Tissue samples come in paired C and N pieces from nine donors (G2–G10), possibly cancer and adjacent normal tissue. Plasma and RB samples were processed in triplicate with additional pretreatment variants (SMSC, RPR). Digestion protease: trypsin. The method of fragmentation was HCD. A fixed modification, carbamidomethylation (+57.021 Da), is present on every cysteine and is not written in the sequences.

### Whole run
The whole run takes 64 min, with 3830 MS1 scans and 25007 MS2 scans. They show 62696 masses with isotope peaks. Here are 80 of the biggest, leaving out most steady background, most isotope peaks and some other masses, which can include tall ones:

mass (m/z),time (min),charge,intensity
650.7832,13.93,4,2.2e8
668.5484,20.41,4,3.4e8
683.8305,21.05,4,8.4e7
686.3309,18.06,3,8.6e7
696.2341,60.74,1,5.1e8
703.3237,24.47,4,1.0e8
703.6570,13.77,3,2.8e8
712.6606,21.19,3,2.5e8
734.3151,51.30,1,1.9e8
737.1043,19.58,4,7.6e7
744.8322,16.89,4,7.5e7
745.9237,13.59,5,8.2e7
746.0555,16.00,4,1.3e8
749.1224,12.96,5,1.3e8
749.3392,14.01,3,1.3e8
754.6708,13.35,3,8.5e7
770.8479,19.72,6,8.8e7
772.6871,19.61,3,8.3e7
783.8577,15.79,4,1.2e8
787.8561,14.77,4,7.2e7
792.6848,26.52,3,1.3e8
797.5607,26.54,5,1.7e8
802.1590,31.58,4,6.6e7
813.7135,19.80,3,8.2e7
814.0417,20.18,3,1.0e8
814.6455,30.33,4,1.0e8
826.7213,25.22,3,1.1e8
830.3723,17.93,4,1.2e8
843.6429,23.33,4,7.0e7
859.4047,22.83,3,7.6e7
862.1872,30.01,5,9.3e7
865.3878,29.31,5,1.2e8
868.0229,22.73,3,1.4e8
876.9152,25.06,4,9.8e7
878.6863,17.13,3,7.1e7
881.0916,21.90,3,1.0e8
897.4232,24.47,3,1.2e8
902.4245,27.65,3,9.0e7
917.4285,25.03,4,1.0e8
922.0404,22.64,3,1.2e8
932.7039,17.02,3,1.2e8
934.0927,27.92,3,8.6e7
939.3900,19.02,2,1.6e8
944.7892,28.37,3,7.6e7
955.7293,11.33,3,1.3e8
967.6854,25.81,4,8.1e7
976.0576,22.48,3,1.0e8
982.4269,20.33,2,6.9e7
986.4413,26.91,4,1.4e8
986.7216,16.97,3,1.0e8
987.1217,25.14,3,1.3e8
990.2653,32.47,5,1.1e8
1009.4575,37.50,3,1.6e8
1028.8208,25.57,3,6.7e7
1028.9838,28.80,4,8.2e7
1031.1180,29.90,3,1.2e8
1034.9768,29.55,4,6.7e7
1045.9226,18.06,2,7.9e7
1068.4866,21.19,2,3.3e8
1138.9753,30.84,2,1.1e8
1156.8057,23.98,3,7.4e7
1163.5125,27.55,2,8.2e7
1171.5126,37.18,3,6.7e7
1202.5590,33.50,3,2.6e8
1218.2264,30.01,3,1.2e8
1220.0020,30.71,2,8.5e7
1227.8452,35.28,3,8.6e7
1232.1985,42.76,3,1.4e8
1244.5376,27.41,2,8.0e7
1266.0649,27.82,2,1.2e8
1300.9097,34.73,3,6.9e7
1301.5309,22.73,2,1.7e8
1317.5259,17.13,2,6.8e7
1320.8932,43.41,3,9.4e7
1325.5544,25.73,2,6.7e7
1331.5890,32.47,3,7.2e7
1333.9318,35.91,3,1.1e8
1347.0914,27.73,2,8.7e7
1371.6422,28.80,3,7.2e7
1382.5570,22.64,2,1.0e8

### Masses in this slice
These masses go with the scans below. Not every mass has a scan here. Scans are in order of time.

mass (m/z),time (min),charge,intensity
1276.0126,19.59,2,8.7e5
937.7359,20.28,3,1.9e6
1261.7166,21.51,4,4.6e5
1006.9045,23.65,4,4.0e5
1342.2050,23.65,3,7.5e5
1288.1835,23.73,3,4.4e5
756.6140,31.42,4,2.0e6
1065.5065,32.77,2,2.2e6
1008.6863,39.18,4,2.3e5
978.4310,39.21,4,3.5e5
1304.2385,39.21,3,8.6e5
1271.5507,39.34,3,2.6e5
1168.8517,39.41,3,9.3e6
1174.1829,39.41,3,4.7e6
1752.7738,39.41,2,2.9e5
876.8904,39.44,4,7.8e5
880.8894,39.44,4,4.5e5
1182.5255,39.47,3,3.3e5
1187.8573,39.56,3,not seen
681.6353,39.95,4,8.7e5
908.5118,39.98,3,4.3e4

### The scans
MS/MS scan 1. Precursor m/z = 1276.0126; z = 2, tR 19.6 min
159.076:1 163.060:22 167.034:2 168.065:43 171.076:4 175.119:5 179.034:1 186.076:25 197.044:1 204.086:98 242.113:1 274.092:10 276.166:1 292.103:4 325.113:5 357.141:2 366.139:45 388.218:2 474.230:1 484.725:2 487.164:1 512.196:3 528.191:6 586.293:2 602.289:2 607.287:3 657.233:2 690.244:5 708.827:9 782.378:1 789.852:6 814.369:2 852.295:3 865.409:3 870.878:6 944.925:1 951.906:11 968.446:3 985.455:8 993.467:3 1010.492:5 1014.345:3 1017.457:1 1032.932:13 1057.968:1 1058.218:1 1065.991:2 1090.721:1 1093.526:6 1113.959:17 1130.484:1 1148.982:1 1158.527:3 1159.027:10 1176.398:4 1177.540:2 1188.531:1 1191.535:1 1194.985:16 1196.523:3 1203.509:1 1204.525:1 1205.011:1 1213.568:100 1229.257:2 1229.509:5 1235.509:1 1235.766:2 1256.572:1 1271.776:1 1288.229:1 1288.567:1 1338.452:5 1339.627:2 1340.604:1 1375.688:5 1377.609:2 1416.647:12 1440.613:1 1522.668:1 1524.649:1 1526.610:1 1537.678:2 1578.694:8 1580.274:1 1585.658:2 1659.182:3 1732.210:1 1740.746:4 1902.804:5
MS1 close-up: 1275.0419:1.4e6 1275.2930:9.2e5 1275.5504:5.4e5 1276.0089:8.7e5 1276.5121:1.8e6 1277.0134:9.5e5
Annotated peaks: HexNAc-2H2O oxonium = 168.065; y1 = 175.119; HexNAc-H2O oxonium = 186.076; HexNAc oxonium = 204.086; y2 = 276.166; HexHexNAc oxonium = 366.139; Hex2HexNAc oxonium = 528.191; Y1^2+ = 607.287; Y2^2+ = 708.827; y7 = 782.378; Y3^2+ = 789.852; Y4^2+ = 870.878; Y5^2+ = 951.906; Y0 = 1010.492; Y1 = 1213.568; Y2 = 1416.647; Y3 = 1578.694; Y4 = 1740.746; Y5 = 1902.804
Best match: LDGSTNFTR plus an N-glycan near 1541 Da; its composition is open - strong, 90%

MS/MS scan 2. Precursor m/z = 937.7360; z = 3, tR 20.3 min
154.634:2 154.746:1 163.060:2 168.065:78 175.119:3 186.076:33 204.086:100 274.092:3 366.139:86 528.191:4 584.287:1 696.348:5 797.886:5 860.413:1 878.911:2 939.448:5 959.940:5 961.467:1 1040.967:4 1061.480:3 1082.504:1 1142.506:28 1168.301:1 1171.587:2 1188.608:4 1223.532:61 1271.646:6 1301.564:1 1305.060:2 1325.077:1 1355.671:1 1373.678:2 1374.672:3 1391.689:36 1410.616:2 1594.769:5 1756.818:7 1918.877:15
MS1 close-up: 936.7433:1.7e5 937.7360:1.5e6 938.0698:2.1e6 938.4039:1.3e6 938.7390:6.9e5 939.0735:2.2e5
Annotated peaks: HexNAc-2H2O oxonium = 168.065; y1 = 175.119; HexNAc-H2O oxonium = 186.076; HexNAc oxonium = 204.086; HexHexNAc oxonium = 366.139; Hex2HexNAc oxonium = 528.191; y5 = 584.287; Y1^2+ = 696.348; Y2^2+ = 797.886; b8-NH3 = 860.413; Y3^2+ = 878.911; Y4^2+ = 959.940; y8 = 961.467; Y5^2+ = 1040.967; Y0 = 1188.608; Y1 = 1391.689; Y2 = 1594.769; Y3 = 1756.818; Y4 = 1918.877
Best match: LN(+1622.58)YTLSQGHR - strong, 90%

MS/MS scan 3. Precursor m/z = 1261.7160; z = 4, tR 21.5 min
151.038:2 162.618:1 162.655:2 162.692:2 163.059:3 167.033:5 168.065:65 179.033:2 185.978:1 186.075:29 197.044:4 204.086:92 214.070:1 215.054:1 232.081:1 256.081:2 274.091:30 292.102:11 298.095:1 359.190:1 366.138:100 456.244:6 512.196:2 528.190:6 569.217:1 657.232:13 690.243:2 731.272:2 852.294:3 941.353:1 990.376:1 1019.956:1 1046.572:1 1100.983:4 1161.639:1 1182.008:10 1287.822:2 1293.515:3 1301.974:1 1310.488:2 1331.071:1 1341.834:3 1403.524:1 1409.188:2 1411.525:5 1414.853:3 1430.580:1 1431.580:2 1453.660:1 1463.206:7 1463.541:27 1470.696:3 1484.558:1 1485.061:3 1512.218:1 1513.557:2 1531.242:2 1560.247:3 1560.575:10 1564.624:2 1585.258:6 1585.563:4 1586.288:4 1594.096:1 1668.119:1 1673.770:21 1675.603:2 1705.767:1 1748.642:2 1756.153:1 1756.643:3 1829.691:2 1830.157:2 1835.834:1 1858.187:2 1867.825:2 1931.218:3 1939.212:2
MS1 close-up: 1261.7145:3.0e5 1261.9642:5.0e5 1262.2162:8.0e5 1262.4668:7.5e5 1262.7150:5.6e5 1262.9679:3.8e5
Annotated peaks: HexNAc-2H2O oxonium = 168.065; HexNAc-H2O oxonium = 186.075; HexNAc oxonium = 204.086; NeuAc-H2O oxonium = 274.091; NeuAc oxonium = 292.102; b2 = 298.095; y3 = 359.190; HexHexNAc oxonium = 366.138; y4 = 456.244; HexHexNAcFuc oxonium = 512.196; Hex2HexNAc oxonium = 528.190; HexHexNAcNeuAc oxonium = 657.232; Y1^3+ = 941.353; y11 = 1293.515; Y1^2+ = 1411.525; y12 = 1430.580; y12 M+1 = 1431.580; Y1+Fuc^2+ = 1484.558; Y1+Fuc^2+ M+1 = 1485.061; Y3^2+ = 1594.096; Y5^2+ = 1756.153; Y5^2+ M+1 = 1756.643
Best match: HCDGN(+2424.87)VSSCGDHPSEGCFCPPDK - strong, 90%

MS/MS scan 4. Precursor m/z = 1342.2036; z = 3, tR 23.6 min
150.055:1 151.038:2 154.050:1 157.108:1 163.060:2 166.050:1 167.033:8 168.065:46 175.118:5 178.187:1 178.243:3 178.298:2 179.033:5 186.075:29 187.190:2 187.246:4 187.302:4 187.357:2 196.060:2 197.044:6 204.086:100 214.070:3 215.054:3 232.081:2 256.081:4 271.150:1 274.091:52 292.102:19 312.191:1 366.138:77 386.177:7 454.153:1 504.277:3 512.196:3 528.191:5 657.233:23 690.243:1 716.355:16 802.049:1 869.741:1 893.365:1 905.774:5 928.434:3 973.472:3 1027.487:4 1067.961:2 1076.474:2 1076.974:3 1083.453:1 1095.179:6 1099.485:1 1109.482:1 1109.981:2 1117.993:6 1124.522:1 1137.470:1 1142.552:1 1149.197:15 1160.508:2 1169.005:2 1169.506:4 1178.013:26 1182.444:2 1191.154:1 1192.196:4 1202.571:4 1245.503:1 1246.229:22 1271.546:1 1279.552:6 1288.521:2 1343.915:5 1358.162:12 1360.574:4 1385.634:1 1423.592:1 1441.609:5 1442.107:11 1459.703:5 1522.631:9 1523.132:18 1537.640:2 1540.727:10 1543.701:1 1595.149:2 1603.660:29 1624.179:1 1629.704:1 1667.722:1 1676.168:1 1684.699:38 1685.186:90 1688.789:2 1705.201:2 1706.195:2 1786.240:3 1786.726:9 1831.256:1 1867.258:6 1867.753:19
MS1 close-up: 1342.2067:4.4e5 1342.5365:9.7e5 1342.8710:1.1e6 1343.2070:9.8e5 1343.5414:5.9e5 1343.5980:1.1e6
Annotated peaks: y1-H2O = 157.108; HexNAc-2H2O oxonium = 168.065; y1 = 175.118; HexNAc-H2O oxonium = 186.075; HexNAc oxonium = 204.086; b2 = 271.150; NeuAc-H2O oxonium = 274.091; NeuAc oxonium = 292.102; HexHexNAc oxonium = 366.138; b3 = 386.177; Hex2HexNAc oxonium = 528.191; HexHexNAcNeuAc oxonium = 657.233; b8 = 893.365; Y0^2+ = 1076.474; Y0^2+ M+1 = 1076.974; Y1^2+ = 1178.013; b10 = 1182.444; Y2^2+ = 1279.552; Y3^2+ = 1360.574; b12 = 1423.592; Y4^2+ = 1441.609; Y4^2+ M+1 = 1442.107; Y5^2+ = 1522.631; Y5^2+ M+1 = 1523.132; b13 = 1537.640
Best match: RNDAGSYECEIQNPASANR, glycosylated (about 1873 Da of glycan, composition uncertain) - strong, 90%

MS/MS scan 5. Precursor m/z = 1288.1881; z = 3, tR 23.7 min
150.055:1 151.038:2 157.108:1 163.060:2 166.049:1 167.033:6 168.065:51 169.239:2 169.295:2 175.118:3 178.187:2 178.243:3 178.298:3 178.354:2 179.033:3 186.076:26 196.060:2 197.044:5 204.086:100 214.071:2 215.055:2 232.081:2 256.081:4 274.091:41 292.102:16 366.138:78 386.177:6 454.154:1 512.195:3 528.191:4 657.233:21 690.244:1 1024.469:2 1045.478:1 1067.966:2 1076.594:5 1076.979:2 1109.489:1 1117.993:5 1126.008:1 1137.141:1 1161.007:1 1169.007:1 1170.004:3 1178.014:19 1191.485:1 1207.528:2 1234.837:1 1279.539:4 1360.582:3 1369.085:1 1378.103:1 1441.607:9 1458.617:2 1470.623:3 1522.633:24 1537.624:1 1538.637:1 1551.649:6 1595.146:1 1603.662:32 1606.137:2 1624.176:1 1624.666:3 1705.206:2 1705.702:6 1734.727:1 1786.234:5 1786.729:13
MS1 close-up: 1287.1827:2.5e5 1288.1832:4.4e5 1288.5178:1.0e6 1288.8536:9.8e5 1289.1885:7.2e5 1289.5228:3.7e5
Annotated peaks: y1-H2O = 157.108; HexNAc-2H2O oxonium = 168.065; y1 = 175.118; HexNAc-H2O oxonium = 186.076; HexNAc oxonium = 204.086; NeuAc-H2O oxonium = 274.091; NeuAc oxonium = 292.102; HexHexNAc oxonium = 366.138; b3 = 386.177; Hex2HexNAc oxonium = 528.191; HexHexNAcNeuAc oxonium = 657.233; Y1^2+ = 1178.014; Y2^2+ = 1279.539; Y3^2+ = 1360.582; Y4^2+ = 1441.607; Y5^2+ = 1522.633; b13 = 1537.624; b13 M+1 = 1538.637; b15 = 1705.702
Best match: RNDAGSYECEIQNPASANR plus an N-glycan near 1711 Da; its composition is open - strong, 90%

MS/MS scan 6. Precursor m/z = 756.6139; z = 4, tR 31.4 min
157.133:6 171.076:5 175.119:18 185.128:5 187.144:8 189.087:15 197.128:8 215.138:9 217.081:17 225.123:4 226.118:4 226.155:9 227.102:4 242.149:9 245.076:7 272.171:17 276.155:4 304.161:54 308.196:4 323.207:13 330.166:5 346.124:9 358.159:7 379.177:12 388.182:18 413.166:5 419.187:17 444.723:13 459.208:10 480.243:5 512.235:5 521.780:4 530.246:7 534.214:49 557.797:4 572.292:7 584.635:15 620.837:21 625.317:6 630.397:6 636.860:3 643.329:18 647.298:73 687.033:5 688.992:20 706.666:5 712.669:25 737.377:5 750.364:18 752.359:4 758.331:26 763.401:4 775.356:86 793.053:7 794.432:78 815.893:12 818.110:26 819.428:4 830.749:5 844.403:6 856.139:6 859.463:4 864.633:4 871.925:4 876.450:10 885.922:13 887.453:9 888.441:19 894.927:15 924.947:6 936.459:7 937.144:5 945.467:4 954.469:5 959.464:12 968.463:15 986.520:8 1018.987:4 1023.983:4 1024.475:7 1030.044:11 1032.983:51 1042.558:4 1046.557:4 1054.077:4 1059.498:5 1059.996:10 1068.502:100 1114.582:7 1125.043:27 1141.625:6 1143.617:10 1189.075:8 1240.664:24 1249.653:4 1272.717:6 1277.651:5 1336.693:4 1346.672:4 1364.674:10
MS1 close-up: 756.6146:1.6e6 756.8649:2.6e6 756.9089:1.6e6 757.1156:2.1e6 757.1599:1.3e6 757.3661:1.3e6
Annotated peaks: internal AI-CO = 157.133; y1 = 175.119; internal AI = 185.128; a2 = 189.087; b2 = 217.081; internal IQ = 242.149; internal DE = 245.076; y2 = 304.161; y6-H2O^2+ = 379.177; y6^2+ = 388.182; y3 = 419.187; y7^2+ = 444.723; y8^2+ = 480.243; y4 = 534.214; b11^2+ = 557.797; y5 = 647.298; b19^3+ = 688.992; b20^3+ = 712.669; b21^3+ = 750.364; precursor-NH3^4+ = 752.359; y6-NH3 = 758.331; y6 = 775.356; b22^3+ = 793.053; b15^2+ = 815.893; b23^3+ = 830.749; b16^2+ = 844.403; a9 = 859.463; b17-H2O^2+ = 885.922; b9 = 887.453; y7 = 888.441; b17^2+ = 894.927; y25^3+ = 936.459; b18^2+ = 968.463; b10 = 986.520; b19-H2O^2+ = 1023.983; b19-NH3^2+ = 1024.475; b19^2+ = 1032.983; b20-H2O^2+ = 1059.498; b20-NH3^2+ = 1059.996; b20^2+ = 1068.502; b11 = 1114.582; b21^2+ = 1125.043; b22^2+ = 1189.075; a12 = 1249.653; b12 = 1277.651; b13-H2O = 1346.672; b13 = 1364.674
Best match: SETGTRVGVVQYSHEGTFEAIQLDDER - very strong, 99%
Probable second peptide in the scan: LTDELAPPKPPLPEGEVPPPRPPPPEEK, 4+, precursor 756.66. Ions: b2 = 215.138; y2 = 276.155; b3 = 330.166; b4 = 459.208; b5 = 572.292; b6 = 643.329; y9 = 1046.557; y10 = 1143.617; y11 = 1240.664; b12 = 1272.717

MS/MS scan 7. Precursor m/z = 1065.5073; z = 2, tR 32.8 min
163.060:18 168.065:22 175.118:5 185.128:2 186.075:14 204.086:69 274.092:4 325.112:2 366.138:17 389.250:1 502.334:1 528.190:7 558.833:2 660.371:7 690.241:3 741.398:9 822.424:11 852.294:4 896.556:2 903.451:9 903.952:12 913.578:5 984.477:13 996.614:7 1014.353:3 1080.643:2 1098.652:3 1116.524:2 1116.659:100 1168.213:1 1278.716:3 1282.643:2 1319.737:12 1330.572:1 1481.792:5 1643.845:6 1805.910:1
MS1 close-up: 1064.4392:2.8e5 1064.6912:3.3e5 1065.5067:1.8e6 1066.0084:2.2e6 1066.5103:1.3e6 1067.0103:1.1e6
Annotated peaks: HexNAc-2H2O oxonium = 168.065; y1 = 175.118; b2 = 185.128; HexNAc-H2O oxonium = 186.075; HexNAc oxonium = 204.086; HexHexNAc oxonium = 366.138; y3 = 389.250; y4 = 502.334; Hex2HexNAc oxonium = 528.190; Y1^2+ = 558.833; Y2^2+ = 660.371; Y3^2+ = 741.398; Y4^2+ = 822.424; Y5^2+ = 903.451; Y5^2+ M+1 = 903.952; Y0 = 913.578; Y1 = 1116.659; Y2 = 1319.737; Y3 = 1481.792; Y4 = 1643.845; Y5 = 1805.910
Best match: LALN(+1216.42)LTLR - strong, 90%

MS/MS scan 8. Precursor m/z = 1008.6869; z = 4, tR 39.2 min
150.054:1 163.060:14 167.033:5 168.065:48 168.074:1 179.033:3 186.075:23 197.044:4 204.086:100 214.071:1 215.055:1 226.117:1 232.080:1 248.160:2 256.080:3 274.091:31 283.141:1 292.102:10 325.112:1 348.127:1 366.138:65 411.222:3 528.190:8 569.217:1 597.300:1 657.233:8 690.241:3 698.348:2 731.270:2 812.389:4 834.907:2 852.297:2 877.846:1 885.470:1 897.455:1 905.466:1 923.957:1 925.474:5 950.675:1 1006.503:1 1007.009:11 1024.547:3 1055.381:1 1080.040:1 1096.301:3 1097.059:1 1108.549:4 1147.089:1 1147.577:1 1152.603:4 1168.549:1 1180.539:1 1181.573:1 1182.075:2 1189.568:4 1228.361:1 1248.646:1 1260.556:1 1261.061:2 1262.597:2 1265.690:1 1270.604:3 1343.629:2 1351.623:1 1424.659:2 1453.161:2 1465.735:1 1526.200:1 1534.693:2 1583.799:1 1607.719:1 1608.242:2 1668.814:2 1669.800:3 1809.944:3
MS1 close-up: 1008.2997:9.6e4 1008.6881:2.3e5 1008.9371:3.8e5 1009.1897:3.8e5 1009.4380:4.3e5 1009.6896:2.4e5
Annotated peaks: HexNAc-2H2O oxonium = 168.065; HexNAc-H2O oxonium = 186.075; HexNAc oxonium = 204.086; y2 = 248.160; NeuAc-H2O oxonium = 274.091; NeuAc oxonium = 292.102; HexHexNAc oxonium = 366.138; y3 = 411.222; Hex2HexNAc oxonium = 528.190; y4 = 597.300; HexHexNAcNeuAc oxonium = 657.233; y5 = 698.348; y6 = 812.389; b8 = 885.470; Y0^2+ = 905.466; y7 = 925.474; Y1^2+ = 1007.009; y8 = 1024.547; Y1+Fuc^2+ = 1080.040; Y2^2+ = 1108.549; y9 = 1152.603; Y2+Fuc^2+ = 1181.573; Y2+Fuc^2+ M+1 = 1182.075; Y3^2+ = 1189.568; y10-NH3 = 1248.646; y10 = 1265.690; Y4^2+ = 1270.604; Y5^2+ = 1351.623; Y0 = 1809.944
Best match: LN(+2221.79)DTTLQVLNTWYTK - strong, 90%

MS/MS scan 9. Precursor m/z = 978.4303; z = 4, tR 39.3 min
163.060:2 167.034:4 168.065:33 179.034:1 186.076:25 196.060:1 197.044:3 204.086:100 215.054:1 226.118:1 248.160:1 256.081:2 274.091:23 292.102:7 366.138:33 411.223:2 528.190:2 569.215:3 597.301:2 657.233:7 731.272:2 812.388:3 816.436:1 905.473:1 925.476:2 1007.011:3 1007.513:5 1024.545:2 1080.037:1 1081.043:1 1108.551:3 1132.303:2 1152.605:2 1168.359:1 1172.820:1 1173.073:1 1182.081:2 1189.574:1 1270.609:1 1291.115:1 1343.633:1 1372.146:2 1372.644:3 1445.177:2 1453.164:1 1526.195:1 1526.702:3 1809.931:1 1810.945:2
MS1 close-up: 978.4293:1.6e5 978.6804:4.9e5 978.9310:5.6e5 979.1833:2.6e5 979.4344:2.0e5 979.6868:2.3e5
Annotated peaks: HexNAc-2H2O oxonium = 168.065; HexNAc-H2O oxonium = 186.076; HexNAc oxonium = 204.086; y2 = 248.160; NeuAc-H2O oxonium = 274.091; NeuAc oxonium = 292.102; HexHexNAc oxonium = 366.138; y3 = 411.223; Hex2HexNAc oxonium = 528.190; y4 = 597.301; HexHexNAcNeuAc oxonium = 657.233; y6 = 812.388; Y0^2+ = 905.473; y7 = 925.476; Y1^2+ = 1007.011; y8-NH3 = 1007.513; y8 = 1024.545; Y1+Fuc^2+ = 1080.037; Y2^2+ = 1108.551; y9 = 1152.605; Y3^2+ = 1189.574; Y4^2+ = 1270.609; Y0 = 1809.931; Y0 M+1 = 1810.945
Best match: LN(+2100.76)DTTLQVLNTWYTK - strong, 90%

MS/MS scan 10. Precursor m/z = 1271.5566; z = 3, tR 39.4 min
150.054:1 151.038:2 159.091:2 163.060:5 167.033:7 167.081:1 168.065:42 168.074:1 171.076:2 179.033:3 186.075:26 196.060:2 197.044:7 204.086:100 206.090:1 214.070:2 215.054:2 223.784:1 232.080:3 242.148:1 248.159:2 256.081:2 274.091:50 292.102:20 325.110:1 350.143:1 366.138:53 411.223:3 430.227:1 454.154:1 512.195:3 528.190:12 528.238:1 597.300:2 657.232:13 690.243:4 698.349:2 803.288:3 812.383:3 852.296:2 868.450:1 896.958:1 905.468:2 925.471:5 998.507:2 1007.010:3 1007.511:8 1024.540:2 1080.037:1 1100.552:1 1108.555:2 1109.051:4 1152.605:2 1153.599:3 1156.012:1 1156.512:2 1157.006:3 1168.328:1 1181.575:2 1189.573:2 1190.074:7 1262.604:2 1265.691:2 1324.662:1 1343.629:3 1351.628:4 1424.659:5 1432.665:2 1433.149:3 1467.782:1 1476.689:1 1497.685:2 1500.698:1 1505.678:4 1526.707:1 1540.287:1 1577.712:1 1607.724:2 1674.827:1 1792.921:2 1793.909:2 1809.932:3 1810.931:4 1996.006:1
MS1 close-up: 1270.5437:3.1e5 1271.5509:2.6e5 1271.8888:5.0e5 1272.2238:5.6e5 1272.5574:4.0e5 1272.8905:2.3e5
Annotated peaks: immonium W = 159.091; HexNAc-2H2O oxonium = 168.065; HexNAc-H2O oxonium = 186.075; HexNAc oxonium = 204.086; internal LQ = 242.148; y2 = 248.159; NeuAc-H2O oxonium = 274.091; NeuAc oxonium = 292.102; HexHexNAc oxonium = 366.138; y3 = 411.223; HexHexNAcFuc oxonium = 512.195; Hex2HexNAc oxonium = 528.190; y4 = 597.300; HexHexNAcNeuAc oxonium = 657.232; y5 = 698.349; y6 = 812.383; b8-NH3 = 868.450; Y0^2+ = 905.468; y7 = 925.471; Y1^2+ = 1007.010; y8-NH3 = 1007.511; y8 = 1024.540; Y1+Fuc^2+ = 1080.037; Y2^2+ = 1108.555; Y2^2+ M+1 = 1109.051; y9 = 1152.605; y9 M+1 = 1153.599; Y2+Fuc^2+ = 1181.575; Y3^2+ = 1189.573; y10 = 1265.691; Y5^2+ = 1351.628; y12 = 1467.782; Y0 = 1809.932; Y0 M+1 = 1810.931
Best match: LNDTTLQVLNTWYTK with an N-glycan of about 2003 Da, composition not settled - strong, 90%

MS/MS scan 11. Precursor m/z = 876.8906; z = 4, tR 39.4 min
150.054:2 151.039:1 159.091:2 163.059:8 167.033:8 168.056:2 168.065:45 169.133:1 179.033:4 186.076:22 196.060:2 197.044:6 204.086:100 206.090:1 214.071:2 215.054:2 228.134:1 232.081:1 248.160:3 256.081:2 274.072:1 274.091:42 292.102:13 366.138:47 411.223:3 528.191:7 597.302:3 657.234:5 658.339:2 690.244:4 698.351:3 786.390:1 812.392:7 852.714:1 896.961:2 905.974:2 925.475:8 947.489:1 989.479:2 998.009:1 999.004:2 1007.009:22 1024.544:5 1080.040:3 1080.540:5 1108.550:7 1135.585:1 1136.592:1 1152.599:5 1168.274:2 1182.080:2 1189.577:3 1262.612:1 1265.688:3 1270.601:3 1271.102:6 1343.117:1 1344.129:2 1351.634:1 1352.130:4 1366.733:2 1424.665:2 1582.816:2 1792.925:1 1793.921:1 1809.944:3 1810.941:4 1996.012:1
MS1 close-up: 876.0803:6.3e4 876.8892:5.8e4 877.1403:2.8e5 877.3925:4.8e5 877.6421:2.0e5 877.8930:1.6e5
Annotated peaks: immonium W = 159.091; HexNAc-2H2O oxonium = 168.065; HexNAc-H2O oxonium = 186.076; HexNAc oxonium = 204.086; b2 = 228.134; y2 = 248.160; NeuAc-H2O oxonium = 274.091; NeuAc oxonium = 292.102; HexHexNAc oxonium = 366.138; y3 = 411.223; Hex2HexNAc oxonium = 528.191; y4 = 597.302; HexHexNAcNeuAc oxonium = 657.234; b6 = 658.339; y5 = 698.351; b7 = 786.390; y6 = 812.392; y7 = 925.475; Y1^2+ = 1007.009; y8 = 1024.544; Y1+Fuc^2+ = 1080.040; Y1+Fuc^2+ M+1 = 1080.540; Y2^2+ = 1108.550; y9-NH3 = 1135.585; y9-NH3 M+1 = 1136.592; y9 = 1152.599; Y3^2+ = 1189.577; y10 = 1265.688; Y4^2+ = 1270.601; Y4^2+ M+1 = 1271.102; Y5^2+ = 1351.634; Y5^2+ M+1 = 1352.130; y11 = 1366.733; y13 = 1582.816; Y0 = 1809.944; Y0 M+1 = 1810.941
Best match: LN(+1694.60)DTTLQVLNTWYTK - strong, 90%

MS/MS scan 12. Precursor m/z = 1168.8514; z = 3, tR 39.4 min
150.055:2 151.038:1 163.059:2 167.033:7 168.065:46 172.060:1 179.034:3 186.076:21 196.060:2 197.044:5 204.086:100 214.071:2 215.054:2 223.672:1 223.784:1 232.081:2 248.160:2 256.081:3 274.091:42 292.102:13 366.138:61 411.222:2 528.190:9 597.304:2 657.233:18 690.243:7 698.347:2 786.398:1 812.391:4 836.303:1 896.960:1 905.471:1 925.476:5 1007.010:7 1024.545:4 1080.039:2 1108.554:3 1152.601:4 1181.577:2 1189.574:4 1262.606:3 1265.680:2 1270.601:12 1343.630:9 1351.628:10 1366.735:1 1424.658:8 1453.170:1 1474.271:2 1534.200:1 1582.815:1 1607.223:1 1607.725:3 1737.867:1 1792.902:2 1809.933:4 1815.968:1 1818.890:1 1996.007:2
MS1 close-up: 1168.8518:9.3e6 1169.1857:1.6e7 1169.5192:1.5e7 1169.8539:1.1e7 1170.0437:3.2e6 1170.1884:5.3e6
Annotated peaks: HexNAc-2H2O oxonium = 168.065; HexNAc-H2O oxonium = 186.076; HexNAc oxonium = 204.086; y2 = 248.160; NeuAc-H2O oxonium = 274.091; NeuAc oxonium = 292.102; HexHexNAc oxonium = 366.138; y3 = 411.222; Hex2HexNAc oxonium = 528.190; y4 = 597.304; HexHexNAcNeuAc oxonium = 657.233; y5 = 698.347; b7 = 786.398; y6 = 812.391; Y0^2+ = 905.471; y7 = 925.476; Y1^2+ = 1007.010; y8 = 1024.545; Y1+Fuc^2+ = 1080.039; Y2^2+ = 1108.554; y9 = 1152.601; Y2+Fuc^2+ = 1181.577; Y3^2+ = 1189.574; y10 = 1265.680; Y4^2+ = 1270.601; Y5^2+ = 1351.628; y11 = 1366.735; y13 = 1582.815; Y0 = 1809.933
Best match: LN(+1694.60)DTTLQVLNTWYTK - strong, 90%

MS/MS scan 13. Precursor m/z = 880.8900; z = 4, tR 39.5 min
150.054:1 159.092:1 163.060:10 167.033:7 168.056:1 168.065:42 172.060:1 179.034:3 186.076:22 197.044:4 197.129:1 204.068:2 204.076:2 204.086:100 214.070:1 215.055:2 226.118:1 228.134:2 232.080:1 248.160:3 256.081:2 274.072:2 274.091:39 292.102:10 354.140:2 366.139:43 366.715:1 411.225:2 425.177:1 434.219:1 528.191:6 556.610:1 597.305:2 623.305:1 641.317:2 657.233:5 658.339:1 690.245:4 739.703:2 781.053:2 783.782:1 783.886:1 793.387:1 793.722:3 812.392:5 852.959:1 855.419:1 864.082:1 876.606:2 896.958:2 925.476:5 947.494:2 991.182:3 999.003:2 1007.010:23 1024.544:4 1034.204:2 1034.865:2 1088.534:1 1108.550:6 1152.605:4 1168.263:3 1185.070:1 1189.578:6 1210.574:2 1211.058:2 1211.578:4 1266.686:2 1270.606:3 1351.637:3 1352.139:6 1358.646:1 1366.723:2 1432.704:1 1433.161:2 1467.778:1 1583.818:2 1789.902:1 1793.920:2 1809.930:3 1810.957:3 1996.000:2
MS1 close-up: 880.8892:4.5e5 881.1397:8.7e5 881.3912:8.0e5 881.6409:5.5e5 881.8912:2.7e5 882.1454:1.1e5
Annotated peaks: immonium W = 159.092; HexNAc-2H2O oxonium = 168.065; HexNAc-H2O oxonium = 186.076; HexNAc oxonium = 204.086; b2 = 228.134; y2 = 248.160; NeuAc-H2O oxonium = 274.091; NeuAc oxonium = 292.102; HexHexNAc oxonium = 366.139; y3 = 411.225; Hex2HexNAc oxonium = 528.191; y4 = 597.305; b6-NH3 = 641.317; HexHexNAcNeuAc oxonium = 657.233; b6 = 658.339; Y3^3+ = 793.387; Y3^3+ M+1 = 793.722; y6 = 812.392; y7 = 925.476; Y1^2+ = 1007.010; y8 = 1024.544; Y2^2+ = 1108.550; y9 = 1152.605; Y3^2+ = 1189.578; Y4^2+ = 1270.606; Y5^2+ = 1351.637; Y5^2+ M+1 = 1352.139; y11 = 1366.723; y12 = 1467.778; Y0 = 1809.930
Best match: LN(+1710.60)DTTLQVLNTWYTK - strong, 90%

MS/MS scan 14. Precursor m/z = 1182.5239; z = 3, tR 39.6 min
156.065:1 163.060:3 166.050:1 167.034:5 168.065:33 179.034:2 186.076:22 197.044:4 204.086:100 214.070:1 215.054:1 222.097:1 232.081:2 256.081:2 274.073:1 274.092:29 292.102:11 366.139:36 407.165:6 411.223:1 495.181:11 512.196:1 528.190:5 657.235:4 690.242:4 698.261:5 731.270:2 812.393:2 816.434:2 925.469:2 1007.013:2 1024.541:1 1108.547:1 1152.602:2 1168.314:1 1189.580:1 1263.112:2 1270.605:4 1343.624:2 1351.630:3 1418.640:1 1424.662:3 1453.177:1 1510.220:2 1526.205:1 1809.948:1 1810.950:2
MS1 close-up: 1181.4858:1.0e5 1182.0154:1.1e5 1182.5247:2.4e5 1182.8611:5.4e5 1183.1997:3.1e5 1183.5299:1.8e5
Annotated peaks: HexNAc-2H2O oxonium = 168.065; HexNAc-H2O oxonium = 186.076; HexNAc oxonium = 204.086; NeuAc-H2O oxonium = 274.092; NeuAc oxonium = 292.102; HexHexNAc oxonium = 366.139; y3 = 411.223; HexHexNAcFuc oxonium = 512.196; Hex2HexNAc oxonium = 528.190; HexHexNAcNeuAc oxonium = 657.235; y6 = 812.393; y7 = 925.469; Y1^2+ = 1007.013; y8 = 1024.541; Y2^2+ = 1108.547; y9 = 1152.602; Y3^2+ = 1189.580; Y4^2+ = 1270.605; Y5^2+ = 1351.630; Y0 = 1809.948; Y0 M+1 = 1810.950
Best match: LN(+1735.63)DTTLQVLNTWYTK - strong, 90%

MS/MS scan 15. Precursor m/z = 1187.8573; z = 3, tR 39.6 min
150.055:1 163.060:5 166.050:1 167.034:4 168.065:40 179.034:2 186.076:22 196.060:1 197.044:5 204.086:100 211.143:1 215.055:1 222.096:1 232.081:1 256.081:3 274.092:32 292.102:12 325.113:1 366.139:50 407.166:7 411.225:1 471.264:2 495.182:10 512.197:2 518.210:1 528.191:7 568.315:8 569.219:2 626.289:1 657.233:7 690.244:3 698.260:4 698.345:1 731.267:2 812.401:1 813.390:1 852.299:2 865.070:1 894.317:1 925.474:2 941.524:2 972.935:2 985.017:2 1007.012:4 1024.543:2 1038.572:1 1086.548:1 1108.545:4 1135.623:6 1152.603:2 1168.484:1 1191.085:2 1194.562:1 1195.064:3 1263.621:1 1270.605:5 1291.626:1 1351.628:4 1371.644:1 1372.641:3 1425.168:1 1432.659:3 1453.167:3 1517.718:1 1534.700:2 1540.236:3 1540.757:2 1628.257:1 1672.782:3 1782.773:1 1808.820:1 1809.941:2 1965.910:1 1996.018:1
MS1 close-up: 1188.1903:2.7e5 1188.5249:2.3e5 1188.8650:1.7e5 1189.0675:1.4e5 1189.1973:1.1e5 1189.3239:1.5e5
Annotated peaks: HexNAc-2H2O oxonium = 168.065; HexNAc-H2O oxonium = 186.076; HexNAc oxonium = 204.086; NeuAc-H2O oxonium = 274.092; NeuAc oxonium = 292.102; HexHexNAc oxonium = 366.139; y3 = 411.225; Hex2HexNAc oxonium = 528.191; HexHexNAcNeuAc oxonium = 657.233; y5 = 698.345; y6 = 812.401; y7 = 925.474; Y1^2+ = 1007.012; y8 = 1024.543; Y2^2+ = 1108.545; y9 = 1152.603; Y4^2+ = 1270.605; Y5^2+ = 1351.628; Y0 = 1809.941
Best match: LNDTTLQVLNTWYTK plus an N-glycan near 1752 Da; its composition is open - strong, 90%

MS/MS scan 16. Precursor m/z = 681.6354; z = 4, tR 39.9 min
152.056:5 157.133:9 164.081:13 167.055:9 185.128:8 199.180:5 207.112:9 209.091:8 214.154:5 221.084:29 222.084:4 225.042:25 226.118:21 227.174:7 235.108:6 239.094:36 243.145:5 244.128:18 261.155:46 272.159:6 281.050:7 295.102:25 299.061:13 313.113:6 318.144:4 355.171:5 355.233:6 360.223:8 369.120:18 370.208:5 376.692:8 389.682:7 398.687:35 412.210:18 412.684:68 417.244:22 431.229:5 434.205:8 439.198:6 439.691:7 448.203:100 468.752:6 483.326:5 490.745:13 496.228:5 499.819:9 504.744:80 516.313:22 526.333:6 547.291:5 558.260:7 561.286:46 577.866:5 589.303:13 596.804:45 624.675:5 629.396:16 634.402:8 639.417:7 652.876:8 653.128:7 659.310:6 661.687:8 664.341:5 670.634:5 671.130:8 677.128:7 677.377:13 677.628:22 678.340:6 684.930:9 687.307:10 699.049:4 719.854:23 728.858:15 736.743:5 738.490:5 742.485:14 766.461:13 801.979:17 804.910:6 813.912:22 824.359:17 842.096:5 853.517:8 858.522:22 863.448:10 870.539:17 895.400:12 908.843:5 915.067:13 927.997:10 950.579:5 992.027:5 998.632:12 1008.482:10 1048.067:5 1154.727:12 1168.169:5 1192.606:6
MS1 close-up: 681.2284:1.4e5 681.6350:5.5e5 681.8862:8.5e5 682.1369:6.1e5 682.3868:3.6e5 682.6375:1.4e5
Annotated peaks: internal AL-CO = 157.133; internal AL = 185.128; internal LL-CO = 199.180; internal AY-CO = 207.112; internal LL = 227.174; internal AY = 235.108; y2-H2O = 243.145; y2-NH3 = 244.128; y2 = 261.155; internal TLG = 272.159; internal QLI = 355.233; y3 = 360.223; internal VGVN = 370.208; b7^2+ = 412.684; y4 = 417.244; b8-H2O^2+ = 439.198; b8-NH3^2+ = 439.691; b8^2+ = 448.203; internal KQLI = 483.326; b9-NH3^2+ = 496.228; y9^2+ = 499.819; b9^2+ = 504.744; y5 = 516.313; b5 = 558.260; b10^2+ = 561.286; y11^2+ = 577.866; b11^2+ = 596.804; y6 = 629.396; y12^2+ = 634.402; y24^4+ = 652.876; y24^4+ M+1 = 653.128; a6 = 659.310; precursor-H2O^4+ = 677.128; precursor-NH3^4+ = 677.377; precursor-NH3^4+ M+1 = 677.628; b12^2+ = 678.340; y13^2+ = 684.930; b6 = 687.307; b19^3+ = 699.049; b13-H2O^2+ = 719.854; b13^2+ = 728.858; b20^3+ = 736.743; y7 = 742.485; y14^2+ = 766.461; y15^2+ = 801.979; b15-H2O^2+ = 804.910; b15^2+ = 813.912; b7 = 824.359; y8-NH3 = 853.517; y16^2+ = 858.522; b16^2+ = 863.448; y8 = 870.539; b8 = 895.400; y17^2+ = 915.067; y18^2+ = 950.579; y9 = 998.632; b9 = 1008.482; b19^2+ = 1048.067; y11 = 1154.727; b11 = 1192.606
Best match: N(+0.98)GQTREHALLAYTLGVKQLIVGVNK - strong, 90%

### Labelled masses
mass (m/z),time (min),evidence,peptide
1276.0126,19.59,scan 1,"LDGSTNFTR with an N-glycan of about 1541 Da, composition not settled"
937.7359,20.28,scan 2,LN(+1622.58)YTLSQGHR
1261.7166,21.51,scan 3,HCDGN(+2424.87)VSSCGDHPSEGCFCPPDK
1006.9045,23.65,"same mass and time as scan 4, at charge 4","RNDAGSYECEIQNPASANR, glycosylated (about 1873 Da of glycan, composition uncertain)"
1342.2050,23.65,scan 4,"RNDAGSYECEIQNPASANR with an N-glycan of about 1873 Da, composition not settled"
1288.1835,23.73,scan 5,RNDAGSYECEIQNPASANR carrying about 1711 Da of N-glycan of unsettled composition
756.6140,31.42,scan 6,SETGTRVGVVQYSHEGTFEAIQLDDER
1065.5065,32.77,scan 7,LALN(+1216.42)LTLR
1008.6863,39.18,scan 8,LN(+2221.79)DTTLQVLNTWYTK
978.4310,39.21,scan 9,LN(+2100.76)DTTLQVLNTWYTK
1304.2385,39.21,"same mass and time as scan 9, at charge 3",LN(+2100.76)DTTLQVLNTWYTK
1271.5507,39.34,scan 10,LNDTTLQVLNTWYTK plus an N-glycan near 2003 Da; its composition is open
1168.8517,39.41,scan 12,LN(+1694.60)DTTLQVLNTWYTK
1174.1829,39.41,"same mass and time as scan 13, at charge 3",LN(+1710.60)DTTLQVLNTWYTK
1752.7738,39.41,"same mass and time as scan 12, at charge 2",LN(+1694.60)DTTLQVLNTWYTK
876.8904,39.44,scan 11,LN(+1694.60)DTTLQVLNTWYTK
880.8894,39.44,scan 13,LN(+1710.60)DTTLQVLNTWYTK
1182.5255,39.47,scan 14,LN(+1735.63)DTTLQVLNTWYTK
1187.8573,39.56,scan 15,LNDTTLQVLNTWYTK carrying about 1752 Da of N-glycan of unsettled composition
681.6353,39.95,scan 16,N(+0.98)GQTREHALLAYTLGVKQLIVGVNK
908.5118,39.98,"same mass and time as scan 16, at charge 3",N(+0.98)GQTREHALLAYTLGVKQLIVGVNK